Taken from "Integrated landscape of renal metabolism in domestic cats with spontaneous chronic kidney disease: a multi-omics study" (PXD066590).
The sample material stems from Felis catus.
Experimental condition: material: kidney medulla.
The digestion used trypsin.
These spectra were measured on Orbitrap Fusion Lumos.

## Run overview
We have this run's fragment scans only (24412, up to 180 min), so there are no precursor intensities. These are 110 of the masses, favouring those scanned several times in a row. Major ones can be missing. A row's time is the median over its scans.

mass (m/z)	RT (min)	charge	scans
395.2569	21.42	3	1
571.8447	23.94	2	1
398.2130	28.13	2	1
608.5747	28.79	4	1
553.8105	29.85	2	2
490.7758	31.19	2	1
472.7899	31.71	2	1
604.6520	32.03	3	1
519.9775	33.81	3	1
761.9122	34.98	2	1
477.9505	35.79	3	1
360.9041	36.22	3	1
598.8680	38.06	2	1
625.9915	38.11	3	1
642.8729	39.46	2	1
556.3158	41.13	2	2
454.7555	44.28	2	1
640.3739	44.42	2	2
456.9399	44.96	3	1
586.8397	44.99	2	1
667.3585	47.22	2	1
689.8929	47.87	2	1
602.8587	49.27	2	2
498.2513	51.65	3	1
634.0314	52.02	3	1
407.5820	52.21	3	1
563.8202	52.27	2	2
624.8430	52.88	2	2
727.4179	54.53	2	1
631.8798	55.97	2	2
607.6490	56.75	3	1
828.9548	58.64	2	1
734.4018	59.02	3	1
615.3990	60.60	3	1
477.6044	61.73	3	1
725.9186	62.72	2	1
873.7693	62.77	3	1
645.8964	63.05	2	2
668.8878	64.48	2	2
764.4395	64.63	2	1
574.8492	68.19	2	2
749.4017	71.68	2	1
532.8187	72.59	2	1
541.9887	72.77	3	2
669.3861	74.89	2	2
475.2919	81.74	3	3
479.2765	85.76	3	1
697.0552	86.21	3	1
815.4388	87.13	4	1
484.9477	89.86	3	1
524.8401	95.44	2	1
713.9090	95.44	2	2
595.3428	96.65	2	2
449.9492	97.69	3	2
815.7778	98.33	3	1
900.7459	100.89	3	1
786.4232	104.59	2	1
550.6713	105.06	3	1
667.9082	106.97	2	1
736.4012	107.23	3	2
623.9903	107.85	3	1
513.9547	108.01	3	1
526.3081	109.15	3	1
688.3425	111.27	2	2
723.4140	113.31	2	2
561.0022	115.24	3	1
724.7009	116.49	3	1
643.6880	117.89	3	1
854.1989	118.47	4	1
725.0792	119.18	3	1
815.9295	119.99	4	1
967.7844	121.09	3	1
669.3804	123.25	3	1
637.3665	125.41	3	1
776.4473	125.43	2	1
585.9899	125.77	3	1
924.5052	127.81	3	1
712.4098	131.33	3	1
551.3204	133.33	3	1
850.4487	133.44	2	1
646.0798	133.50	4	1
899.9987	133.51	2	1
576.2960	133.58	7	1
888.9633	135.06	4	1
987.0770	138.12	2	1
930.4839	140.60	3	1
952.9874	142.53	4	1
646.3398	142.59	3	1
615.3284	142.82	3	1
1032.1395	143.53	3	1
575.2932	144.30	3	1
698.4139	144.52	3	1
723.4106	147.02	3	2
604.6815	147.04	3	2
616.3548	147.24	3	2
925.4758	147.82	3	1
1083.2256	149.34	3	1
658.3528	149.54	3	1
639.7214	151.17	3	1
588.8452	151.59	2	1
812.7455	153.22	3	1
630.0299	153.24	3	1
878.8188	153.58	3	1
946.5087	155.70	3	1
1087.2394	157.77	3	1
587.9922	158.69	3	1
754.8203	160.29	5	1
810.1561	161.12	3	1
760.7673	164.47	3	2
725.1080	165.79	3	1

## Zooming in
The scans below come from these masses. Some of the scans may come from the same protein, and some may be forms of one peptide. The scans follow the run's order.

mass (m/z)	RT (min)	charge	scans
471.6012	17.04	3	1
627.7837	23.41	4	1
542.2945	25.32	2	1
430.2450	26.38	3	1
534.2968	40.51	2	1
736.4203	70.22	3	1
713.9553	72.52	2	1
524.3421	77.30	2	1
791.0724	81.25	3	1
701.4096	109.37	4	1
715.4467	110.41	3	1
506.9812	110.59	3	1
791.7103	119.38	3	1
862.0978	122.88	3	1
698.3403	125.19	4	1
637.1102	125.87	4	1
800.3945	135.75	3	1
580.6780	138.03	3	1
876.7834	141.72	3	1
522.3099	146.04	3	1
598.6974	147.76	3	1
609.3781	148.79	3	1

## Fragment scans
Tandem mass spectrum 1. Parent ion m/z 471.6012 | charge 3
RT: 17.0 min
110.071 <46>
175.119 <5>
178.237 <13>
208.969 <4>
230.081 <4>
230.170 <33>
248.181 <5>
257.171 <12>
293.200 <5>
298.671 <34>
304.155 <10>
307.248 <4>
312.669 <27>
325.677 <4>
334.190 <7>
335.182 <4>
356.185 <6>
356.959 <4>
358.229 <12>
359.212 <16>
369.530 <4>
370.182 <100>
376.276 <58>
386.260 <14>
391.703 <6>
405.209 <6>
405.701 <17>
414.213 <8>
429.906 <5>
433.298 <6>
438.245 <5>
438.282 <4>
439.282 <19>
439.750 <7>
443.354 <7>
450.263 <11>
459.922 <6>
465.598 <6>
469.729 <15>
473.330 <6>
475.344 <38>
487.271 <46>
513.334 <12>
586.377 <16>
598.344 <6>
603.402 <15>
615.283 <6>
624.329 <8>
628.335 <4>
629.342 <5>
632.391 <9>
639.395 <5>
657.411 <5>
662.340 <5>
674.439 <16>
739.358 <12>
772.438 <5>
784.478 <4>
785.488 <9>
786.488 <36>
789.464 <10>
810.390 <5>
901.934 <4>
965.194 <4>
Ions assigned: immonium H 110.07 | tag ion 230.17 | b3-NH3++ 304.16 | b3++ 312.67 | b1 359.21 | b4++ 370.18 | y1 376.28 | b5++ 405.70 | parent-H2O+++ 465.60 | b6++ 469.73 | y2 475.34 | b2 487.27 | y3-NH3 586.38 | y3 603.40 | b3 624.33 | y4-NH3 657.41 | y4 674.44 | b4 739.36 | y5-NH3 772.44 | y5 789.46 | b5 810.39
Leading candidate: (tmt)-EQHDAQVK(tmt) (99%)
Protein: Lamin B1 (LMNB1, A0ABI7YM16)

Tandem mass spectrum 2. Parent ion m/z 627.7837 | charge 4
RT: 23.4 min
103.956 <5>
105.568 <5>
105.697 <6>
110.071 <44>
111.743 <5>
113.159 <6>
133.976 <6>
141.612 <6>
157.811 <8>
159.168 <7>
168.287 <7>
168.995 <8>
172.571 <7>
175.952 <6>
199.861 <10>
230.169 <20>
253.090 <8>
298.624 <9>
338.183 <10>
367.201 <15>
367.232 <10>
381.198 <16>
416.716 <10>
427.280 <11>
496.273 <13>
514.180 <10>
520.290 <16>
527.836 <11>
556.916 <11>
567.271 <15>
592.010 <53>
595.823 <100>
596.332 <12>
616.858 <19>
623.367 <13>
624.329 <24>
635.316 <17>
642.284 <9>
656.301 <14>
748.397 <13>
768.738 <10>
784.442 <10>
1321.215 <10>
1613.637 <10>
Ions assigned: immonium H 110.07 | tag ion 230.17 | b1 367.23 | b4++ 381.20 | b5++ 416.72 | b2 496.27 | y4-CH4SO 520.29 | b7++ 567.27 | a3 596.33 | b3 624.33 | y5-CH4SO 635.32 | b13+++ 642.28 | y6-CH4SO 748.40
Leading candidate: (tmt)-HEQHAWDHC(cam)EHLDYVM(ox)R (90%)
Protein: NADH dehydrogenase [ubiquinone] 1 beta subcomplex subunit 7 (NDUFB7, A0ABI8AS26)

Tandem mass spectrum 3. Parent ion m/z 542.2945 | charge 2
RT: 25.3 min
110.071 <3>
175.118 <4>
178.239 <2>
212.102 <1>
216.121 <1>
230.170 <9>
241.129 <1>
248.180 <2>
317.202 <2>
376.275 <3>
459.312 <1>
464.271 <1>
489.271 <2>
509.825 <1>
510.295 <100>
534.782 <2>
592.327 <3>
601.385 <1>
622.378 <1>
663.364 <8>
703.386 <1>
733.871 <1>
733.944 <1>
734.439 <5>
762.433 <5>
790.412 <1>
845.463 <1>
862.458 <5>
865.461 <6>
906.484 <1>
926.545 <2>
Ions assigned: y1 175.12 | tag ion 230.17 | b1 317.20 | b2 464.27 | parent-CH4SO++ 510.30 | b3 592.33 | b4 663.36 | y6-CH4SO 703.39 | a5 734.44 | b5 762.43
Leading candidate: (tmt)-SFQAVM(ox)R (90%)
Protein: Iron-responsive element-binding protein 1 (ACO1, A0ABI7X6T6)

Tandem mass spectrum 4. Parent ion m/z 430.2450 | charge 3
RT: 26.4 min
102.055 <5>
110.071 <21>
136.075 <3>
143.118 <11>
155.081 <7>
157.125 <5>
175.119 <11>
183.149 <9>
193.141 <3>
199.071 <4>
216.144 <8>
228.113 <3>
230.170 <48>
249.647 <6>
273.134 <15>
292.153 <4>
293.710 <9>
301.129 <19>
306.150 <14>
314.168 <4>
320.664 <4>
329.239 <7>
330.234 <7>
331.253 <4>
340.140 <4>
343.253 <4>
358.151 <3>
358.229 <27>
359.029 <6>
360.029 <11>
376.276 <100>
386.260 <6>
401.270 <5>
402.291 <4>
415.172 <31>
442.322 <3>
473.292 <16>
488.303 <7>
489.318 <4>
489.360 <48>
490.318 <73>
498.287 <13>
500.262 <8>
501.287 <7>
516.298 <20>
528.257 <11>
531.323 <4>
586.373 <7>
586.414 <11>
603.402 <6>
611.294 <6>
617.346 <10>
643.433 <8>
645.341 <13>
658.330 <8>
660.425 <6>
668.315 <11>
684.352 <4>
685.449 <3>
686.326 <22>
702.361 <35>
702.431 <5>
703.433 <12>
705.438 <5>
Ions assigned: immonium H 110.07 | immonium Y 136.08 | tag ion 230.17 | a2 273.13 | b2 301.13 | b6-H2O++ 306.15 | b3-H2O 340.14 | b3 358.15 | y1 376.28 | b4 415.17 | y2-NH3 473.29 | y2 490.32 | a5 500.26 | b5 528.26 | y3-NH3 586.37 | y3 603.40 | b6-H2O 611.29 | a7 658.33 | y4 660.43 | b7-H2O 668.32 | b7 686.33
Leading candidate: HYGGLTGLNK(tmt) (99%)
Protein: Phosphoglycerate mutase (PGAM1, A0ABI7Y6N8)

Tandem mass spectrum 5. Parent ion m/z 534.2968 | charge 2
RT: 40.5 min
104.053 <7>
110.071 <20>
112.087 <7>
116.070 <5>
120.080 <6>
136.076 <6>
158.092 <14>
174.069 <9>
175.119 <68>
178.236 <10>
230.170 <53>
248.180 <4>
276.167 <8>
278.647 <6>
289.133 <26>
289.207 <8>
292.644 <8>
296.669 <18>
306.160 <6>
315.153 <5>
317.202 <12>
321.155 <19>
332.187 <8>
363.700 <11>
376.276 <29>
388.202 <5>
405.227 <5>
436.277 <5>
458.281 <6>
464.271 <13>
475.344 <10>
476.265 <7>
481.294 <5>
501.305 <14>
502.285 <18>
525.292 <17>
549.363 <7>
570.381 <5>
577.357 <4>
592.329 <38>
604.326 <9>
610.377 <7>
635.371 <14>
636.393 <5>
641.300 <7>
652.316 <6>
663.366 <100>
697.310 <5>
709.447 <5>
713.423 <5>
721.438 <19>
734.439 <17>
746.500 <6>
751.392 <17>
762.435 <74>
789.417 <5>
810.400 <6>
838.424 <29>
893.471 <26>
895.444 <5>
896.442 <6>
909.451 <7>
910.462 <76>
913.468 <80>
Relative to scan 3, this peptide measures about 16.00 Da lighter. Recurring here: that scan's b1, b2, b3, b4, b5 and y1.
Ions assigned: immonium M 104.05 | immonium R-NH3 112.09 | immonium F 120.08 | y1-NH3 158.09 | y1 175.12 | tag ion 230.17 | y2-NH3 289.13 | a1 289.21 | y2 306.16 | b1 317.20 | y3-NH3 388.20 | y3 405.23 | a2 436.28 | b2 464.27 | y4 476.27 | parent-H2O++ 525.29 | b3 592.33 | y5 604.33 | a4 635.37 | b4 663.37 | a5 734.44 | y6 751.39 | b5 762.44 | b6 893.47
Leading candidate: (tmt)-SFQAVMR (99%)
Protein: Iron-responsive element-binding protein 1 (ACO1, A0ABI7X6T6)

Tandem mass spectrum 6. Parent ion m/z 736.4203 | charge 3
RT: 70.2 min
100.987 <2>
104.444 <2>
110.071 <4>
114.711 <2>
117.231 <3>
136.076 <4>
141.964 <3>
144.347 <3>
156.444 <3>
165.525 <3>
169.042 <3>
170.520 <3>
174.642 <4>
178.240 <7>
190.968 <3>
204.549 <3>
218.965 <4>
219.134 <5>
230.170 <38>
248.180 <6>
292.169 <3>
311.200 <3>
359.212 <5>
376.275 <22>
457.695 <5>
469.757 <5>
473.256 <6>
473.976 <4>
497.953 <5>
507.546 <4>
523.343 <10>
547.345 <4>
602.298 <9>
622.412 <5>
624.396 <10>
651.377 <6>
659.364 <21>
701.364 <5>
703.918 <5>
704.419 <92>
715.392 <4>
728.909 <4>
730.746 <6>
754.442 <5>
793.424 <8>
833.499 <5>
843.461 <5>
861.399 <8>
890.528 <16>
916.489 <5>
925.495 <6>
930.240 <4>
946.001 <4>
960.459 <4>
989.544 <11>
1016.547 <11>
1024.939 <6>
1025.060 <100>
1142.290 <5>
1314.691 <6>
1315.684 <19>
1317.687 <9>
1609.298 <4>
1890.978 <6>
Ions assigned: tag ion 230.17 | y1 376.28 | b3 473.26 | y2 523.34 | b4 602.30 | y3 622.41 | y7++ 624.40 | b8++ 659.36 | b5 701.36 | parent-NH3+++ 730.75 | b11++ 793.42 | y5 833.50 | b6 861.40 | y6 890.53 | b13++ 916.49 | b7 960.46
Leading candidate: (tmt)-GEGEVC(cam)VK(tmt)GPNVFK(tmt) (99%)
Protein: Long-chain-fatty-acid--CoA ligase (ACSL1, A0ABI7X0R7)

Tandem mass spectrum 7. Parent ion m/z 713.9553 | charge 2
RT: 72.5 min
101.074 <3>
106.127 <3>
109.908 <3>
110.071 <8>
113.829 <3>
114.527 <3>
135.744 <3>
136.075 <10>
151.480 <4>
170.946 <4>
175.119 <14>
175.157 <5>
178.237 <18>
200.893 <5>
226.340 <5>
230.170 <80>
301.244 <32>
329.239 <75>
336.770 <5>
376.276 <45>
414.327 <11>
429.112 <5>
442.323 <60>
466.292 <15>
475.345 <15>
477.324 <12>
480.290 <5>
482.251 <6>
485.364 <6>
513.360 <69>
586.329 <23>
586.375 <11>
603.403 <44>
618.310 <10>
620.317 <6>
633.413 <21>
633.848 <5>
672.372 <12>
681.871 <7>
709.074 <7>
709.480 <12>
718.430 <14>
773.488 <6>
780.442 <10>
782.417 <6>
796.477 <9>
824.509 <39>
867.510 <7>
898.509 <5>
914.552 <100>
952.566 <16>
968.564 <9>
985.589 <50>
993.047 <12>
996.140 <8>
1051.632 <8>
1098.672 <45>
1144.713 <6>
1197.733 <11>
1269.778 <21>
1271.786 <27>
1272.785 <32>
Ions assigned: tag ion 230.17 | a1 301.24 | b1 329.24 | y1 376.28 | a2 414.33 | b2 442.32 | y2 475.35 | a3 485.36 | b3 513.36 | y3-NH3 586.38 | y3 603.40 | b5 709.48 | y4 718.43 | b6 824.51 | y6 914.55 | b7 952.57 | y7-NH3 968.56 | y7 985.59 | b8 1051.63 | y8 1098.67
Leading candidate: (tmt)-VIAPVDQVK(tmt) (99%)
Protein: Platelet endothelial cell adhesion molecule (PECAM1, A0ABI7ZV61)

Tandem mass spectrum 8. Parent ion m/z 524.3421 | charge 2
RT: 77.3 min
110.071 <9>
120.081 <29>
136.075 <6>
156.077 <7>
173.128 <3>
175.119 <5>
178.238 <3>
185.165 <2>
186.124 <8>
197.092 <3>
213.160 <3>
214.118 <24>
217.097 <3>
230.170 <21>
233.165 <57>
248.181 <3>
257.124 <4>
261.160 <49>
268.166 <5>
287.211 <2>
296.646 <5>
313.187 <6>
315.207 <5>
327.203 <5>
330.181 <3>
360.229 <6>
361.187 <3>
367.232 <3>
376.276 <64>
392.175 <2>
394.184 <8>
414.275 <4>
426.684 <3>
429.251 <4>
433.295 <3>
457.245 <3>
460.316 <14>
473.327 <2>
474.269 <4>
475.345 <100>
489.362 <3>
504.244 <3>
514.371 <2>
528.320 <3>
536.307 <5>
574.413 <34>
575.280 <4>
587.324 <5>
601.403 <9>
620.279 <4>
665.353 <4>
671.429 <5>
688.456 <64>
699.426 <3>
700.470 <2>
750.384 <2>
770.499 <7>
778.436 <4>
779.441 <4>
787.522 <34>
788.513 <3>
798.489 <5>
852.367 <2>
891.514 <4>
Ions assigned: immonium F 120.08 | internal-LV-CO 185.17 | internal-VN-CO 186.12 | internal-LV 213.16 | internal-VN 214.12 | tag ion 230.17 | a2 233.17 | b2 261.16 | internal-VNV 313.19 | internal-LVN 327.20 | b3 360.23 | y1 376.28 | b4-NH3 457.25 | b4 474.27 | y2 475.35 | y3 574.41 | y4-NH3 671.43 | y4 688.46 | y5-NH3 770.50 | y5 787.52
Leading candidate: FLVNVVK(tmt) (98%)
Protein: Albumin domain-containing protein (AFM, A0ABI7XHI1)

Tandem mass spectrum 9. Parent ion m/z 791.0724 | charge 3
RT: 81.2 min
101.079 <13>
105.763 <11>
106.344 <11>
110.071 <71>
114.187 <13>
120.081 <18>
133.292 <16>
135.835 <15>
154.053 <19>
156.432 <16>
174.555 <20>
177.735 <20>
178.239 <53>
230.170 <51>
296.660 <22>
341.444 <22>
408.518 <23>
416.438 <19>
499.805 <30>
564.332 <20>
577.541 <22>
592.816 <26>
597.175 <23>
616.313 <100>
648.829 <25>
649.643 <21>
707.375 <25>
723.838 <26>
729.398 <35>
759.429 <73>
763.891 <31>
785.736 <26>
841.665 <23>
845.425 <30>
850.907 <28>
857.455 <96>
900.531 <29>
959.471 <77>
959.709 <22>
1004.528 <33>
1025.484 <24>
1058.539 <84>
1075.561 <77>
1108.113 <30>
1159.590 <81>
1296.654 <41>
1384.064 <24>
Ions assigned: immonium H 110.07 | immonium F 120.08 | tag ion 230.17 | b4 616.31 | y12++ 648.83 | b5 729.40 | b12++ 763.89 | y8 845.43 | b6 857.46 | y9 959.47 | b7 1004.53 | y10 1058.54 | b8 1075.56 | y11 1159.59 | y12 1296.65
Leading candidate: (tmt)-EAGELQFAHTVNATAC(cam)AVPR (90%)
Protein: serine--tRNA ligase (TCF25, A0ABI8A7D8)

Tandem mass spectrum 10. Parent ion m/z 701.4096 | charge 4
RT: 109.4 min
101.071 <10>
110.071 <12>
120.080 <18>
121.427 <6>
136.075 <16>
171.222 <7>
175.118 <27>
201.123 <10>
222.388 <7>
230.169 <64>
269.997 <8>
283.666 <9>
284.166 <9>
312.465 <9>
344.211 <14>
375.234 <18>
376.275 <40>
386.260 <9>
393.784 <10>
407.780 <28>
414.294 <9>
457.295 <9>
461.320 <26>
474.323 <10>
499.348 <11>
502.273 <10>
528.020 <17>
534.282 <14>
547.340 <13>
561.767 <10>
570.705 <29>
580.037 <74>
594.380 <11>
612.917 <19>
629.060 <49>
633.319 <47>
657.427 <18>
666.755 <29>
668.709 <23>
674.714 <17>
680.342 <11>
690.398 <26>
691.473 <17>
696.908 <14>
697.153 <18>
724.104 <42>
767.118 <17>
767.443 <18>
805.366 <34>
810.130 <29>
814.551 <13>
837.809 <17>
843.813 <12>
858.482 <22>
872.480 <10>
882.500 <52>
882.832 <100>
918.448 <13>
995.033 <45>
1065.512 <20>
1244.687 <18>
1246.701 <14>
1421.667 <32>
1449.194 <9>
Ions assigned: immonium Q 101.07 | immonium F 120.08 | y1 175.12 | internal-TV 201.12 | tag ion 230.17 | b1 344.21 | y3 375.23 | b3++ 407.78 | b2 457.30 | b6+++ 461.32 | b9+++ 580.04 | b10+++ 629.06 | y5 633.32 | b11+++ 666.76 | b6++ 691.47 | parent-H2O++++ 696.91 | parent-NH3++++ 697.15 | b13+++ 724.10 | b14+++ 767.12 | y7 805.37 | b15+++ 810.13 | b3 814.55 | b16+++ 843.81 | y8 918.45 | y15++ 995.03 | y9 1065.51 | y12 1421.67
Leading candidate: (tmt)-NLK(tmt)PIK(tmt)PMQFLGDEETVR (99%)
Protein: Phosphoglycerate mutase (PGAM1, A0ABI7Y6N8)

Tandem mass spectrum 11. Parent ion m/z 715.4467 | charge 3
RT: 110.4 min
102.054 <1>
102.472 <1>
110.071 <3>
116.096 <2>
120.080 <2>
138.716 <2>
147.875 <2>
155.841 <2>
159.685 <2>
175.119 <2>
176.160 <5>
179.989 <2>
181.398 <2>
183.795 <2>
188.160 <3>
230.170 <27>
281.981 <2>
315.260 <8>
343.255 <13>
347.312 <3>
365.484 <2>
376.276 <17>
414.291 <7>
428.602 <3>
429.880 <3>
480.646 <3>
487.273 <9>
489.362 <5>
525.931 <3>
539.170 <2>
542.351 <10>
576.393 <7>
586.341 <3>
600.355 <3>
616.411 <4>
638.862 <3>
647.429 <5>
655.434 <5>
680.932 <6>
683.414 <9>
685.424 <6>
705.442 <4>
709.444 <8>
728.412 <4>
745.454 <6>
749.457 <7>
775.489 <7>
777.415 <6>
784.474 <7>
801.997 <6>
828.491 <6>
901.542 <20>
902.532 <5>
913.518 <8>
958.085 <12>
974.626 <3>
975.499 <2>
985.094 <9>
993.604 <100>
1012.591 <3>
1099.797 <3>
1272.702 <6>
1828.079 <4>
Ions assigned: immonium E 102.05 | tag ion 230.17 | a1 315.26 | b1 343.26 | y1 376.28 | b2 414.29 | y2 489.36 | b3 542.35 | y3 576.39 | y7++ 616.41 | y4 647.43 | b4 655.43 | y8++ 680.93 | b8++ 685.42 | parent-H2O+++ 709.44 | y9++ 745.45 | b9++ 749.46 | y5 775.49 | b5 784.47 | y10++ 802.00 | b11++ 828.49 | y12++ 901.54 | b6 913.52 | b7 1012.59
Leading candidate: (tmt)-IAQLEEVK(tmt)QASIK(tmt) (99%)
Protein: ATP synthase subunit b (ATP5PB, A0ABI7Z181)

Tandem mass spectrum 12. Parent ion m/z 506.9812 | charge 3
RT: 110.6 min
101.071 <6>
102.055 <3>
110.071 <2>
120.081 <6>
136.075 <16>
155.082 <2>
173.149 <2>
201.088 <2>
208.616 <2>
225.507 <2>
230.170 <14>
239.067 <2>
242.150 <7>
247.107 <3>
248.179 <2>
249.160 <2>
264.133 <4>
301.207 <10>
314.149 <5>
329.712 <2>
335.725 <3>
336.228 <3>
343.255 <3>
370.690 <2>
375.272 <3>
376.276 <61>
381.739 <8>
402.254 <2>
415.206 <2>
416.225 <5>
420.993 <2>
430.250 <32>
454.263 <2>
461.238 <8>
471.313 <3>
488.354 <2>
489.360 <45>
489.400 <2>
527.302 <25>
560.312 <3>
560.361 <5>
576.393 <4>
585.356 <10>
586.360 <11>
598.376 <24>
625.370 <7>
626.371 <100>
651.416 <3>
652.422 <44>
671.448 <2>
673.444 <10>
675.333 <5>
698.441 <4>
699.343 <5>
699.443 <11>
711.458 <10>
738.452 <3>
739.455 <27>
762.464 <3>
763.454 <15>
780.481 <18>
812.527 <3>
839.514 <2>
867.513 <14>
Ions assigned: immonium Q 101.07 | immonium E 102.06 | immonium Y 136.08 | tag ion 230.17 | internal-IQ 242.15 | b1 301.21 | y1 376.28 | a2 402.25 | b2 430.25 | y2 489.36 | b3 527.30 | a4 598.38 | b4 626.37 | y3 652.42 | a5 711.46 | b5 739.46 | y4-NH3 763.45 | y4 780.48 | a6 839.51 | b6 867.51
Leading candidate: (tmt)-AEPVIQYLK(tmt) (99%)
Protein: Albumin domain-containing protein (AFM, A0ABI7XHI1)

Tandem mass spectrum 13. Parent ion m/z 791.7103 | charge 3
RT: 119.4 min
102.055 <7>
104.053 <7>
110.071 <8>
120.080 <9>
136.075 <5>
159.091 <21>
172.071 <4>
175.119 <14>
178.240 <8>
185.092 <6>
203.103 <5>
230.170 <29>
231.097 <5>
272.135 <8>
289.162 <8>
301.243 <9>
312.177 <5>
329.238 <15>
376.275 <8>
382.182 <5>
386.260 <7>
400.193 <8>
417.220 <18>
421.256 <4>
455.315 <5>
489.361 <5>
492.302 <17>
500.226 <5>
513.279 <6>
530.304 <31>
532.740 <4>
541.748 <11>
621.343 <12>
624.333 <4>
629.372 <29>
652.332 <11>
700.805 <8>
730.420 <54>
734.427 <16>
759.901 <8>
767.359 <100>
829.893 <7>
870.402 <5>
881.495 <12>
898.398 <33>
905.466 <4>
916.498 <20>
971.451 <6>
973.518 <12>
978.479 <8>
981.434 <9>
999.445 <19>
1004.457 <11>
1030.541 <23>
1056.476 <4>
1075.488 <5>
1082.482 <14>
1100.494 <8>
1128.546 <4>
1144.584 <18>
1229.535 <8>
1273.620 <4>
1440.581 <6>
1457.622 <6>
Ions assigned: immonium E 102.06 | immonium M 104.05 | immonium Y 136.08 | immonium W 159.09 | internal-NG 172.07 | y1 175.12 | internal-TT-H2O 185.09 | internal-TT 203.10 | tag ion 230.17 | internal-TE 231.10 | y2-NH3 272.14 | y2 289.16 | a1 301.24 | b1 329.24 | y3-NH3 400.19 | y3 417.22 | b2 492.30 | y4-NH3 513.28 | y4 530.30 | a3 624.33 | y5 629.37 | b3 652.33 | y6 730.42 | b4 767.36 | a5 870.40 | b5 898.40 | y7 916.50 | a6 971.45 | y8 973.52 | b6-H2O 981.43 | b6 999.45 | y9 1030.54 | b7-H2O 1082.48 | b7 1100.49 | y10 1144.58 | b8 1229.54 | y11 1273.62 | b11 1457.62
Leading candidate: (tmt)-VYC(cam)DMTTENGGWTVIQNR (99%)
Protein: Fibrinogen beta chain (FGB, A0ABI7Z0Z5)

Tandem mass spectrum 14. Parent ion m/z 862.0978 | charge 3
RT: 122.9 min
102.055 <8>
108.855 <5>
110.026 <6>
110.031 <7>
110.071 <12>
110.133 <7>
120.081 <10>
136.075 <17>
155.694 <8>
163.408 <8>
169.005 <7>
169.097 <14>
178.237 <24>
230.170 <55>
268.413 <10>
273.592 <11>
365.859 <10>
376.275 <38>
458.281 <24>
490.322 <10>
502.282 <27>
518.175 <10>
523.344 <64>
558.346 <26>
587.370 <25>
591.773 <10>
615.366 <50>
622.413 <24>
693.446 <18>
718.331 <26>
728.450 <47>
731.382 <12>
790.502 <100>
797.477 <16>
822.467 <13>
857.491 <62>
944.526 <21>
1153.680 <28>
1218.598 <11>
Ions assigned: immonium E 102.06 | immonium F 120.08 | internal-PA 169.10 | tag ion 230.17 | y1 376.28 | b3 502.28 | y2 523.34 | a4 587.37 | b4 615.37 | y3 622.41 | y4 693.45 | b5 728.45 | y5 790.50 | b6 857.49 | b7 944.53 | b9 1218.60
Leading candidate: (tmt)-ANSILESC(cam)NMDSNEPAVFK(tmt) (99%)
Protein: Platelet endothelial cell adhesion molecule (PECAM1, A0ABI7ZV61)

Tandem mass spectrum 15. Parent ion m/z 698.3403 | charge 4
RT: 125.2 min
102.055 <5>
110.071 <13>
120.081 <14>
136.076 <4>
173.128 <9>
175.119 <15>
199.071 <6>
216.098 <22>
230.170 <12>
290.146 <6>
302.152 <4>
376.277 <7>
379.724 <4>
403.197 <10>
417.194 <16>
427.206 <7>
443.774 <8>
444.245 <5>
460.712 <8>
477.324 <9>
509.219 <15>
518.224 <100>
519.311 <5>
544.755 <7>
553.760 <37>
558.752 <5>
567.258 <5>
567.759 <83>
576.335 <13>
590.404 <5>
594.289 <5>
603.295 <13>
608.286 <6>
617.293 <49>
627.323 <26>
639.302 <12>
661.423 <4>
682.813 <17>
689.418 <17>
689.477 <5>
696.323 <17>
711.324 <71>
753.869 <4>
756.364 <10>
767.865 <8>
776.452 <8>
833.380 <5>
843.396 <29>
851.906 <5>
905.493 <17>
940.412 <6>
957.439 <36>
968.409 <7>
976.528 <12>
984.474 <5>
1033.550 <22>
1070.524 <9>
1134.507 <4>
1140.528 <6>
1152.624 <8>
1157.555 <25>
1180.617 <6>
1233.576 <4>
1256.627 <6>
Ions assigned: immonium E 102.06 | immonium H 110.07 | immonium Y 136.08 | y1 175.12 | tag ion 230.17 | y2 290.15 | internal-MGL 302.15 | b5++ 417.19 | y3 427.21 | b6++ 460.71 | b7-H2O++ 509.22 | b7++ 518.22 | b8-H2O++ 558.75 | b8++ 567.76 | b9-H2O++ 608.29 | b9++ 617.29 | y5 627.32 | b3 639.30 | b10++ 682.81 | b4 696.32 | b11++ 711.32 | y6 756.36 | b12++ 767.87 | b5 833.38 | y7 843.40 | b14-H2O++ 851.91 | y8-NH3 940.41 | y8 957.44 | y9 1070.52 | b8 1134.51 | y10-NH3 1140.53 | y10 1157.56 | b9 1233.58 | y11 1256.63
Leading candidate: (tmt)-YMN(deam)GHSDVVMGLVSLNSESLHDR (95%)
Protein: Cystathionine gamma-lyase (CTH, A0ABI7Y2U1)

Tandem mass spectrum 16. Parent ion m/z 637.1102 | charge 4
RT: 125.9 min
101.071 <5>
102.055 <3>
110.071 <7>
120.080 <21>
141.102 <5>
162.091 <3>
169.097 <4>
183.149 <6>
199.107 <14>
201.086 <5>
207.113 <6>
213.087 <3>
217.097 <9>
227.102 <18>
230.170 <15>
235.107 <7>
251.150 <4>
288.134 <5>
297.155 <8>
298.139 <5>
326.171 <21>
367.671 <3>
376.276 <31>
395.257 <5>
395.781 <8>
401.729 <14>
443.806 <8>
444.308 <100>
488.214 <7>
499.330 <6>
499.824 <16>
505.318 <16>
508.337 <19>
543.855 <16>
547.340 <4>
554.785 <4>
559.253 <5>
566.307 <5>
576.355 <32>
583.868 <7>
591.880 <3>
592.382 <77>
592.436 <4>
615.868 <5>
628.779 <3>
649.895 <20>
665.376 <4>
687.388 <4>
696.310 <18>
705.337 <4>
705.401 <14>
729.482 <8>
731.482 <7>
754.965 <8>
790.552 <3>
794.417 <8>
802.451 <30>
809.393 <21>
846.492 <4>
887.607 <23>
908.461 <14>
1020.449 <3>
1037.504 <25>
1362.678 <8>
Ions assigned: immonium Q 101.07 | a1 102.06 | immonium H 110.07 | immonium F 120.08 | internal-PA-CO 141.10 | internal-PA 169.10 | internal-EP-CO 199.11 | internal-DP 213.09 | internal-EP 227.10 | tag ion 230.17 | internal-HL 251.15 | internal-PAQ 297.16 | internal-VEP 326.17 | y1 376.28 | y7+++ 395.26 | y3++ 395.78 | y4++ 444.31 | b4 488.21 | y5-NH3++ 499.82 | y5++ 508.34 | y6++ 543.86 | b5 559.25 | internal-PFAHL 566.31 | y7-NH3++ 583.87 | y7++ 592.38 | y8++ 649.90 | internal-PFAHLV 665.38 | b6 696.31 | y10++ 754.97 | y3 790.55 | b7 809.39 | y4 887.61 | b8 908.46 | b9 1037.50 | b12 1362.68
Leading candidate: (ac)-SNPFAHLVEPLDPAQPGK(tmt)K(tmt) (99%)
Protein: Iron-responsive element-binding protein 1 (ACO1, A0ABI7X6T6)

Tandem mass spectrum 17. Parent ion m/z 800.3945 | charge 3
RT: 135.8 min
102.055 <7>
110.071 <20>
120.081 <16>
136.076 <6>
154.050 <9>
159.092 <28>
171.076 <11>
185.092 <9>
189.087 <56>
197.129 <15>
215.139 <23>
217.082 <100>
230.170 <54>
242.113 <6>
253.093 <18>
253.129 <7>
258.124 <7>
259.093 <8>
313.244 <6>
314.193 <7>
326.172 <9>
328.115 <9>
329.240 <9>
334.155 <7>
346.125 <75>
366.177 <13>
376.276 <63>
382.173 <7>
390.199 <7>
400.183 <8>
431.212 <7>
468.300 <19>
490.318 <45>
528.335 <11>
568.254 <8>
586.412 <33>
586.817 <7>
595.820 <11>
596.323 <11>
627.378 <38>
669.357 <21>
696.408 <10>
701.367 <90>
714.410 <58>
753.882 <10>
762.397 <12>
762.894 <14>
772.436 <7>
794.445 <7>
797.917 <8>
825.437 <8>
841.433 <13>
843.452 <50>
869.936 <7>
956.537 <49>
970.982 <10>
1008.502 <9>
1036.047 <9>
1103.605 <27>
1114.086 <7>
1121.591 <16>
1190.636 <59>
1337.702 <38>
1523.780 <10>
Ions assigned: immonium E 102.06 | immonium H 110.07 | immonium F 120.08 | immonium W 159.09 | a2 189.09 | internal-IT-H2O 197.13 | internal-IT 215.14 | b2 217.08 | tag ion 230.17 | internal-AW 258.12 | internal-EE 259.09 | y3++ 314.19 | b3-H2O 328.12 | internal-WF 334.16 | b3 346.13 | y1 376.28 | internal-FLE 390.20 | y2 490.32 | internal-WFSF 568.25 | y8-H2O++ 586.82 | y8++ 595.82 | y8++ iso1 596.32 | y3 627.38 | y9++ 669.36 | y4 714.41 | y10-NH3++ 753.88 | y10++ 762.40 | y10++ iso1 762.89 | y11++ 797.92 | y5-H2O 825.44 | y12++ 841.43 | y5 843.45 | y13++ 869.94 | y6 956.54 | y15++ 970.98 | y7 1103.61 | y8 1190.64 | y9 1337.70 | y10 1523.78
Leading candidate: SEEITTGSAWFSFLESHNK(tmt) (99%)
Protein: Astrocytic phosphoprotein PEA-15 (PEA15, A0ABI7WXR1)

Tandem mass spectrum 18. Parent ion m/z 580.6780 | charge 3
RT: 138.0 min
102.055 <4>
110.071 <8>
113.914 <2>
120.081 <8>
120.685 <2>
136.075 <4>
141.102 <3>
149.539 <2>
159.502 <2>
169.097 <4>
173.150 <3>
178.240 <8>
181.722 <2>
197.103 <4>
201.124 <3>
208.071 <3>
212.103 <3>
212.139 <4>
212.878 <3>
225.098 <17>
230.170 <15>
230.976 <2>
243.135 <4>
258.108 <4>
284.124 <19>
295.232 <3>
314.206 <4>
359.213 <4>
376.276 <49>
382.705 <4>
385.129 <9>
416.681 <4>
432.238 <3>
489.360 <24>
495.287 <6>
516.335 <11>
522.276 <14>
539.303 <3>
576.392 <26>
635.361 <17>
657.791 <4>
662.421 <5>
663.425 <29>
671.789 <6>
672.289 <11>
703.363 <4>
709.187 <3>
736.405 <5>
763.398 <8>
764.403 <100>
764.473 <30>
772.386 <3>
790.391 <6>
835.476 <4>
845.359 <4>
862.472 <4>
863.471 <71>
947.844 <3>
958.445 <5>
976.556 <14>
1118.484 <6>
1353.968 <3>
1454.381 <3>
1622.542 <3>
Ions assigned: immonium E 102.06 | immonium Y 136.08 | internal-SI 201.12 | tag ion 230.17 | internal-IE 243.14 | internal-VIT 314.21 | b1 359.21 | y1 376.28 | y2 489.36 | b2 522.28 | y3 576.39 | b3 635.36 | y4 663.43 | a4 736.41 | b4 764.40 | y5 764.47 | a5 835.48 | b5 863.47 | b6 976.56
Leading candidate: (tmt)-EYIEVITSSIK(tmt) (99%)
Protein: BRICK1 subunit of SCAR/WAVE actin nucleating complex (BRK1, A0ABI7WZC4)

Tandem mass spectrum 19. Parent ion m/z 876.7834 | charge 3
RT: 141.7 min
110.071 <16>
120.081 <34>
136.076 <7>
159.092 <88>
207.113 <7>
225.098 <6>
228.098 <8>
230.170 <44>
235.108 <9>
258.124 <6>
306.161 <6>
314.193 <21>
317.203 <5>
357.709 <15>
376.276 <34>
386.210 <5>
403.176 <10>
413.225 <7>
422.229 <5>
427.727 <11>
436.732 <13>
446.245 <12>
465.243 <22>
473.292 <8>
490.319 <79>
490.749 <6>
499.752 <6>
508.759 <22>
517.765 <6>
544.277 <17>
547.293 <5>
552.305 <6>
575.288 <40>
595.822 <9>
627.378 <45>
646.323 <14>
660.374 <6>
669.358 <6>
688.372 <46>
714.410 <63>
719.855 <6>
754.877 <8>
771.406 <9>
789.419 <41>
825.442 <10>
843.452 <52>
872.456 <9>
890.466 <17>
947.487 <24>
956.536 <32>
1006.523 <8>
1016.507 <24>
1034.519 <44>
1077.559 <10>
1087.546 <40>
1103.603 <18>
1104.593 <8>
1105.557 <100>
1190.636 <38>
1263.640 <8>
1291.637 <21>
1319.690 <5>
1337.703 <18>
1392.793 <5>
Relative to scan 17, the neutral mass is about 229.17 Da heavier. Shared peaks include scan 17's y4, y5, y6, y7, y8, y8++, y9 and y9++. Shifted by that mass: that scan's b2 to 446.25, b3 to 575.29.
Ions assigned: immonium H 110.07 | immonium F 120.08 | immonium W 159.09 | internal-FS-CO 207.11 | internal-SH 225.10 | tag ion 230.17 | internal-FS 235.11 | internal-AW 258.12 | y3++ 314.19 | b1 317.20 | y4++ 357.71 | y1 376.28 | y5-H2O++ 413.23 | y5++ 422.23 | b2 446.25 | y2-NH3 473.29 | y2 490.32 | a3 547.29 | y7++ 552.31 | b3 575.29 | y8++ 595.82 | y3 627.38 | a4 660.37 | y9++ 669.36 | b4 688.37 | y4 714.41 | b5-H2O 771.41 | b5 789.42 | y5-H2O 825.44 | y5 843.45 | b6-H2O 872.46 | b6 890.47 | b7 947.49 | y6 956.54 | a8 1006.52 | b8-H2O 1016.51 | b8 1034.52 | a9 1077.56 | b9-H2O 1087.55 | y7 1103.60 | b9 1105.56 | y8 1190.64 | a10 1263.64 | b10 1291.64 | y9-H2O 1319.69 | y9 1337.70
Leading candidate: (tmt)-SEEITTGSAWFSFLESHNK(tmt) (99%)
Protein: Astrocytic phosphoprotein PEA-15 (PEA15, A0ABI7WXR1)

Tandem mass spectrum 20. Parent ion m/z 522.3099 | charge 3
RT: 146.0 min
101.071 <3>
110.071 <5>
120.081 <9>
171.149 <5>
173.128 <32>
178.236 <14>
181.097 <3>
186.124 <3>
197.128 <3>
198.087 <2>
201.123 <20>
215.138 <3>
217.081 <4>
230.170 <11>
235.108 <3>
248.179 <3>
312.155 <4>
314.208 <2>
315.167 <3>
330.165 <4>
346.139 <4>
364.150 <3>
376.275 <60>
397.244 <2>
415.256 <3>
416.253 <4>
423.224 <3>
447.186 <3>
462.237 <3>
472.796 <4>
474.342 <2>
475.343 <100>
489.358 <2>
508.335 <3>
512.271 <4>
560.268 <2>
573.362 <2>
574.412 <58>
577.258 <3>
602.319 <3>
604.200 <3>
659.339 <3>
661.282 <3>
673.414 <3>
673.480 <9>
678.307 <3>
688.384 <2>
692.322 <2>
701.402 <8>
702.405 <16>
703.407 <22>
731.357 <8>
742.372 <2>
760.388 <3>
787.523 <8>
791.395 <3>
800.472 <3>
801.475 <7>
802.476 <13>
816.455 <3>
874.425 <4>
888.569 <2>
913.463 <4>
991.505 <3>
Ions assigned: immonium F 120.08 | a2 173.13 | internal-LT-H2O 197.13 | b2 201.12 | internal-LT 215.14 | internal-TD 217.08 | tag ion 230.17 | internal-LTD-H2O 312.16 | b3 314.21 | internal-TNV 315.17 | internal-LTD 330.17 | internal-TDF-H2O 346.14 | internal-TDF 364.15 | y1 376.28 | b4-H2O 397.24 | b4 415.26 | internal-FTNV 462.24 | y2 475.34 | b5-H2O 512.27 | y3 574.41 | b6-H2O 659.34 | y4 673.48 | b7-H2O 760.39 | y5 787.52 | b8-H2O 874.43 | y6 888.57 | b9 991.51
Leading candidate: SLLTDFTNVVVK(tmt) (99%)
Protein: Albumin domain-containing protein (AFM, A0ABI7XHI1)

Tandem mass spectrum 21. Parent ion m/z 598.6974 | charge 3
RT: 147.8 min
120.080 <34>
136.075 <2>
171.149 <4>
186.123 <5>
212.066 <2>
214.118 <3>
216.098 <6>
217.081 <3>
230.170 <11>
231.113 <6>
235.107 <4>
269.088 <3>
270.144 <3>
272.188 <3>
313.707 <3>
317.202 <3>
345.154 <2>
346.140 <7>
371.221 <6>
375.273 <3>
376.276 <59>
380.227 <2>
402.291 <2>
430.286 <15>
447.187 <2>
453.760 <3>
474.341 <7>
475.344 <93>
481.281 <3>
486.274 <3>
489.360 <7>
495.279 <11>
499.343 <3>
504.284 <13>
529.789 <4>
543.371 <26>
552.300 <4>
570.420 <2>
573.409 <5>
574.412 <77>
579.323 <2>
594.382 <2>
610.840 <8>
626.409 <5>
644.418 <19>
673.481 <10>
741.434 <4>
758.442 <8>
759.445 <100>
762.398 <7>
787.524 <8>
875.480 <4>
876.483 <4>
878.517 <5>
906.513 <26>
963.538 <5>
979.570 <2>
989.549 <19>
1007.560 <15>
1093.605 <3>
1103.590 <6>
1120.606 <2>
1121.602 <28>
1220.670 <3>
Compared with scan 20, this peptide measures about 229.16 Da heavier. Recurring here: scan 20's y1, y2, y3, y4 and y5. Moved by the same mass: that scan's b2 to 430.29, b3 to 543.37, b4 to 644.42, b9 to 1220.67.
Ions assigned: immonium F 120.08 | internal-NV-CO 186.12 | internal-NV 214.12 | internal-TN 216.10 | internal-TD 217.08 | tag ion 230.17 | b1 317.20 | y1 376.28 | a2 402.29 | b2 430.29 | y2 475.34 | b3 543.37 | y3 574.41 | b4-H2O 626.41 | b4 644.42 | y4 673.48 | b5-H2O 741.43 | b5 759.45 | y5 787.52 | a6 878.52 | b6 906.51 | a7 979.57 | b7-H2O 989.55 | b7 1007.56 | a8 1093.61 | b8-H2O 1103.59 | b8 1121.60 | b9 1220.67
Leading candidate: (tmt)-SLLTDFTNVVVK(tmt) (99%)
Protein: Albumin domain-containing protein (AFM, A0ABI7XHI1)

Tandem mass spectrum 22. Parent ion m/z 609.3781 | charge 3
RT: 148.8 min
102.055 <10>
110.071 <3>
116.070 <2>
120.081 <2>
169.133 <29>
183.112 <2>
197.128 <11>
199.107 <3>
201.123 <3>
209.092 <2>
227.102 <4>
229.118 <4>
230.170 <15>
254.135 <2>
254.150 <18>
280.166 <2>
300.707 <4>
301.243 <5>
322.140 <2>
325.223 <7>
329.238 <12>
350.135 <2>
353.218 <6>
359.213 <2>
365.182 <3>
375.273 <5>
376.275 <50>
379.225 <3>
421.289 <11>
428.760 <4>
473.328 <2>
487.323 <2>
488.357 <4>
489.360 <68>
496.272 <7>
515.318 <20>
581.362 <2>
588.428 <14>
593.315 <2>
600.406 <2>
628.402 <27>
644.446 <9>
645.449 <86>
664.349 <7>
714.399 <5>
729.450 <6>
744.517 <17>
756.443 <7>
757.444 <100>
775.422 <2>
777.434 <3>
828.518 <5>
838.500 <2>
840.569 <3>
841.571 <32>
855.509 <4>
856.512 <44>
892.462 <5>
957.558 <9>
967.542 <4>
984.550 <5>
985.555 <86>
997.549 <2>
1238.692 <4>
Ions assigned: immonium E 102.06 | internal-PV-CO 169.13 | internal-PV 197.13 | internal-EP-CO 199.11 | internal-EV-CO 201.12 | internal-EP-H2O 209.09 | internal-EP 227.10 | internal-EV 229.12 | tag ion 230.17 | internal-PVG 254.15 | a1 301.24 | b1 329.24 | internal-PVGV 353.22 | y1 376.28 | y6++ 421.29 | a2 487.32 | y2 489.36 | b2 515.32 | y3 588.43 | a3 600.41 | b3 628.40 | y4 645.45 | a4 729.45 | y5 744.52 | b4 757.44 | a5 828.52 | b5-H2O 838.50 | y6 841.57 | b5 856.51 | a6 957.56 | b6-H2O 967.54 | b6 985.56 | b9 1238.69
Leading candidate: (tmt)-VWLEVEPVGVLK(tmt) (99%)
Protein: Melanoma cell adhesion molecule (MCAM, A0ABI7YRR8)

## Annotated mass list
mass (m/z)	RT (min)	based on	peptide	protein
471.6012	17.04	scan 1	(tmt)-EQHDAQVK(tmt)	LMNB1
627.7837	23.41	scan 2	(tmt)-HEQHAWDHC(cam)EHLDYVM(ox)R	NDUFB7
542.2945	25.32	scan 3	(tmt)-SFQAVM(ox)R	ACO1
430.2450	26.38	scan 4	HYGGLTGLNK(tmt)	PGAM1
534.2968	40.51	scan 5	(tmt)-SFQAVMR	ACO1
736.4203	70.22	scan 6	(tmt)-GEGEVC(cam)VK(tmt)GPNVFK(tmt)	ACSL1
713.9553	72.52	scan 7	(tmt)-VIAPVDQVK(tmt)	PECAM1
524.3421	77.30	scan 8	FLVNVVK(tmt)	AFM
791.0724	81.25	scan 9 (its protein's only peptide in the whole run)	(tmt)-EAGELQFAHTVNATAC(cam)AVPR	TCF25 (rests on one peptide)
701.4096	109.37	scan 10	(tmt)-NLK(tmt)PIK(tmt)PMQFLGDEETVR	PGAM1
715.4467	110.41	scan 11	(tmt)-IAQLEEVK(tmt)QASIK(tmt)	ATP5PB
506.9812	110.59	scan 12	(tmt)-AEPVIQYLK(tmt)	AFM
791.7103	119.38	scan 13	(tmt)-VYC(cam)DMTTENGGWTVIQNR	FGB
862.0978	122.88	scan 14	(tmt)-ANSILESC(cam)NMDSNEPAVFK(tmt)	PECAM1
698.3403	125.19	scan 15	(tmt)-YMN(deam)GHSDVVMGLVSLNSESLHDR	CTH
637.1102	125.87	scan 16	(ac)-SNPFAHLVEPLDPAQPGK(tmt)K(tmt)	ACO1
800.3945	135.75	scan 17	SEEITTGSAWFSFLESHNK(tmt)	PEA15
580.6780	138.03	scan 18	(tmt)-EYIEVITSSIK(tmt)	BRK1
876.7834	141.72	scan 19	(tmt)-SEEITTGSAWFSFLESHNK(tmt)	PEA15
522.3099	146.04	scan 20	SLLTDFTNVVVK(tmt)	AFM
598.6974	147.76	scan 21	(tmt)-SLLTDFTNVVVK(tmt)	AFM
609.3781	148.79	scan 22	(tmt)-VWLEVEPVGVLK(tmt)	MCAM

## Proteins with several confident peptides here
- Scans 3, 5 and 16: 2 peptides of Iron-responsive element-binding protein 1 (ACO1, A0ABI7X6T6). These scans cover residues 2-20 and 891-897 of its 922 residues.
- Scans 4 and 10: 2 peptides of Phosphoglycerate mutase (PGAM1, A0ABI7Y6N8). These scans cover residues 169-178 and 301-318 of its 332 residues.
- Scans 7 and 14: 2 peptides of Platelet endothelial cell adhesion molecule (PECAM1, A0ABI7ZV61). These scans cover residues 447-465 and 496-504 of its 764 residues.
- Scans 8, 12, 20 and 21: 3 peptides of Albumin domain-containing protein (AFM, A0ABI7XHI1). These scans cover residues 206-214, 550-556 and 568-579 of its 601 residues.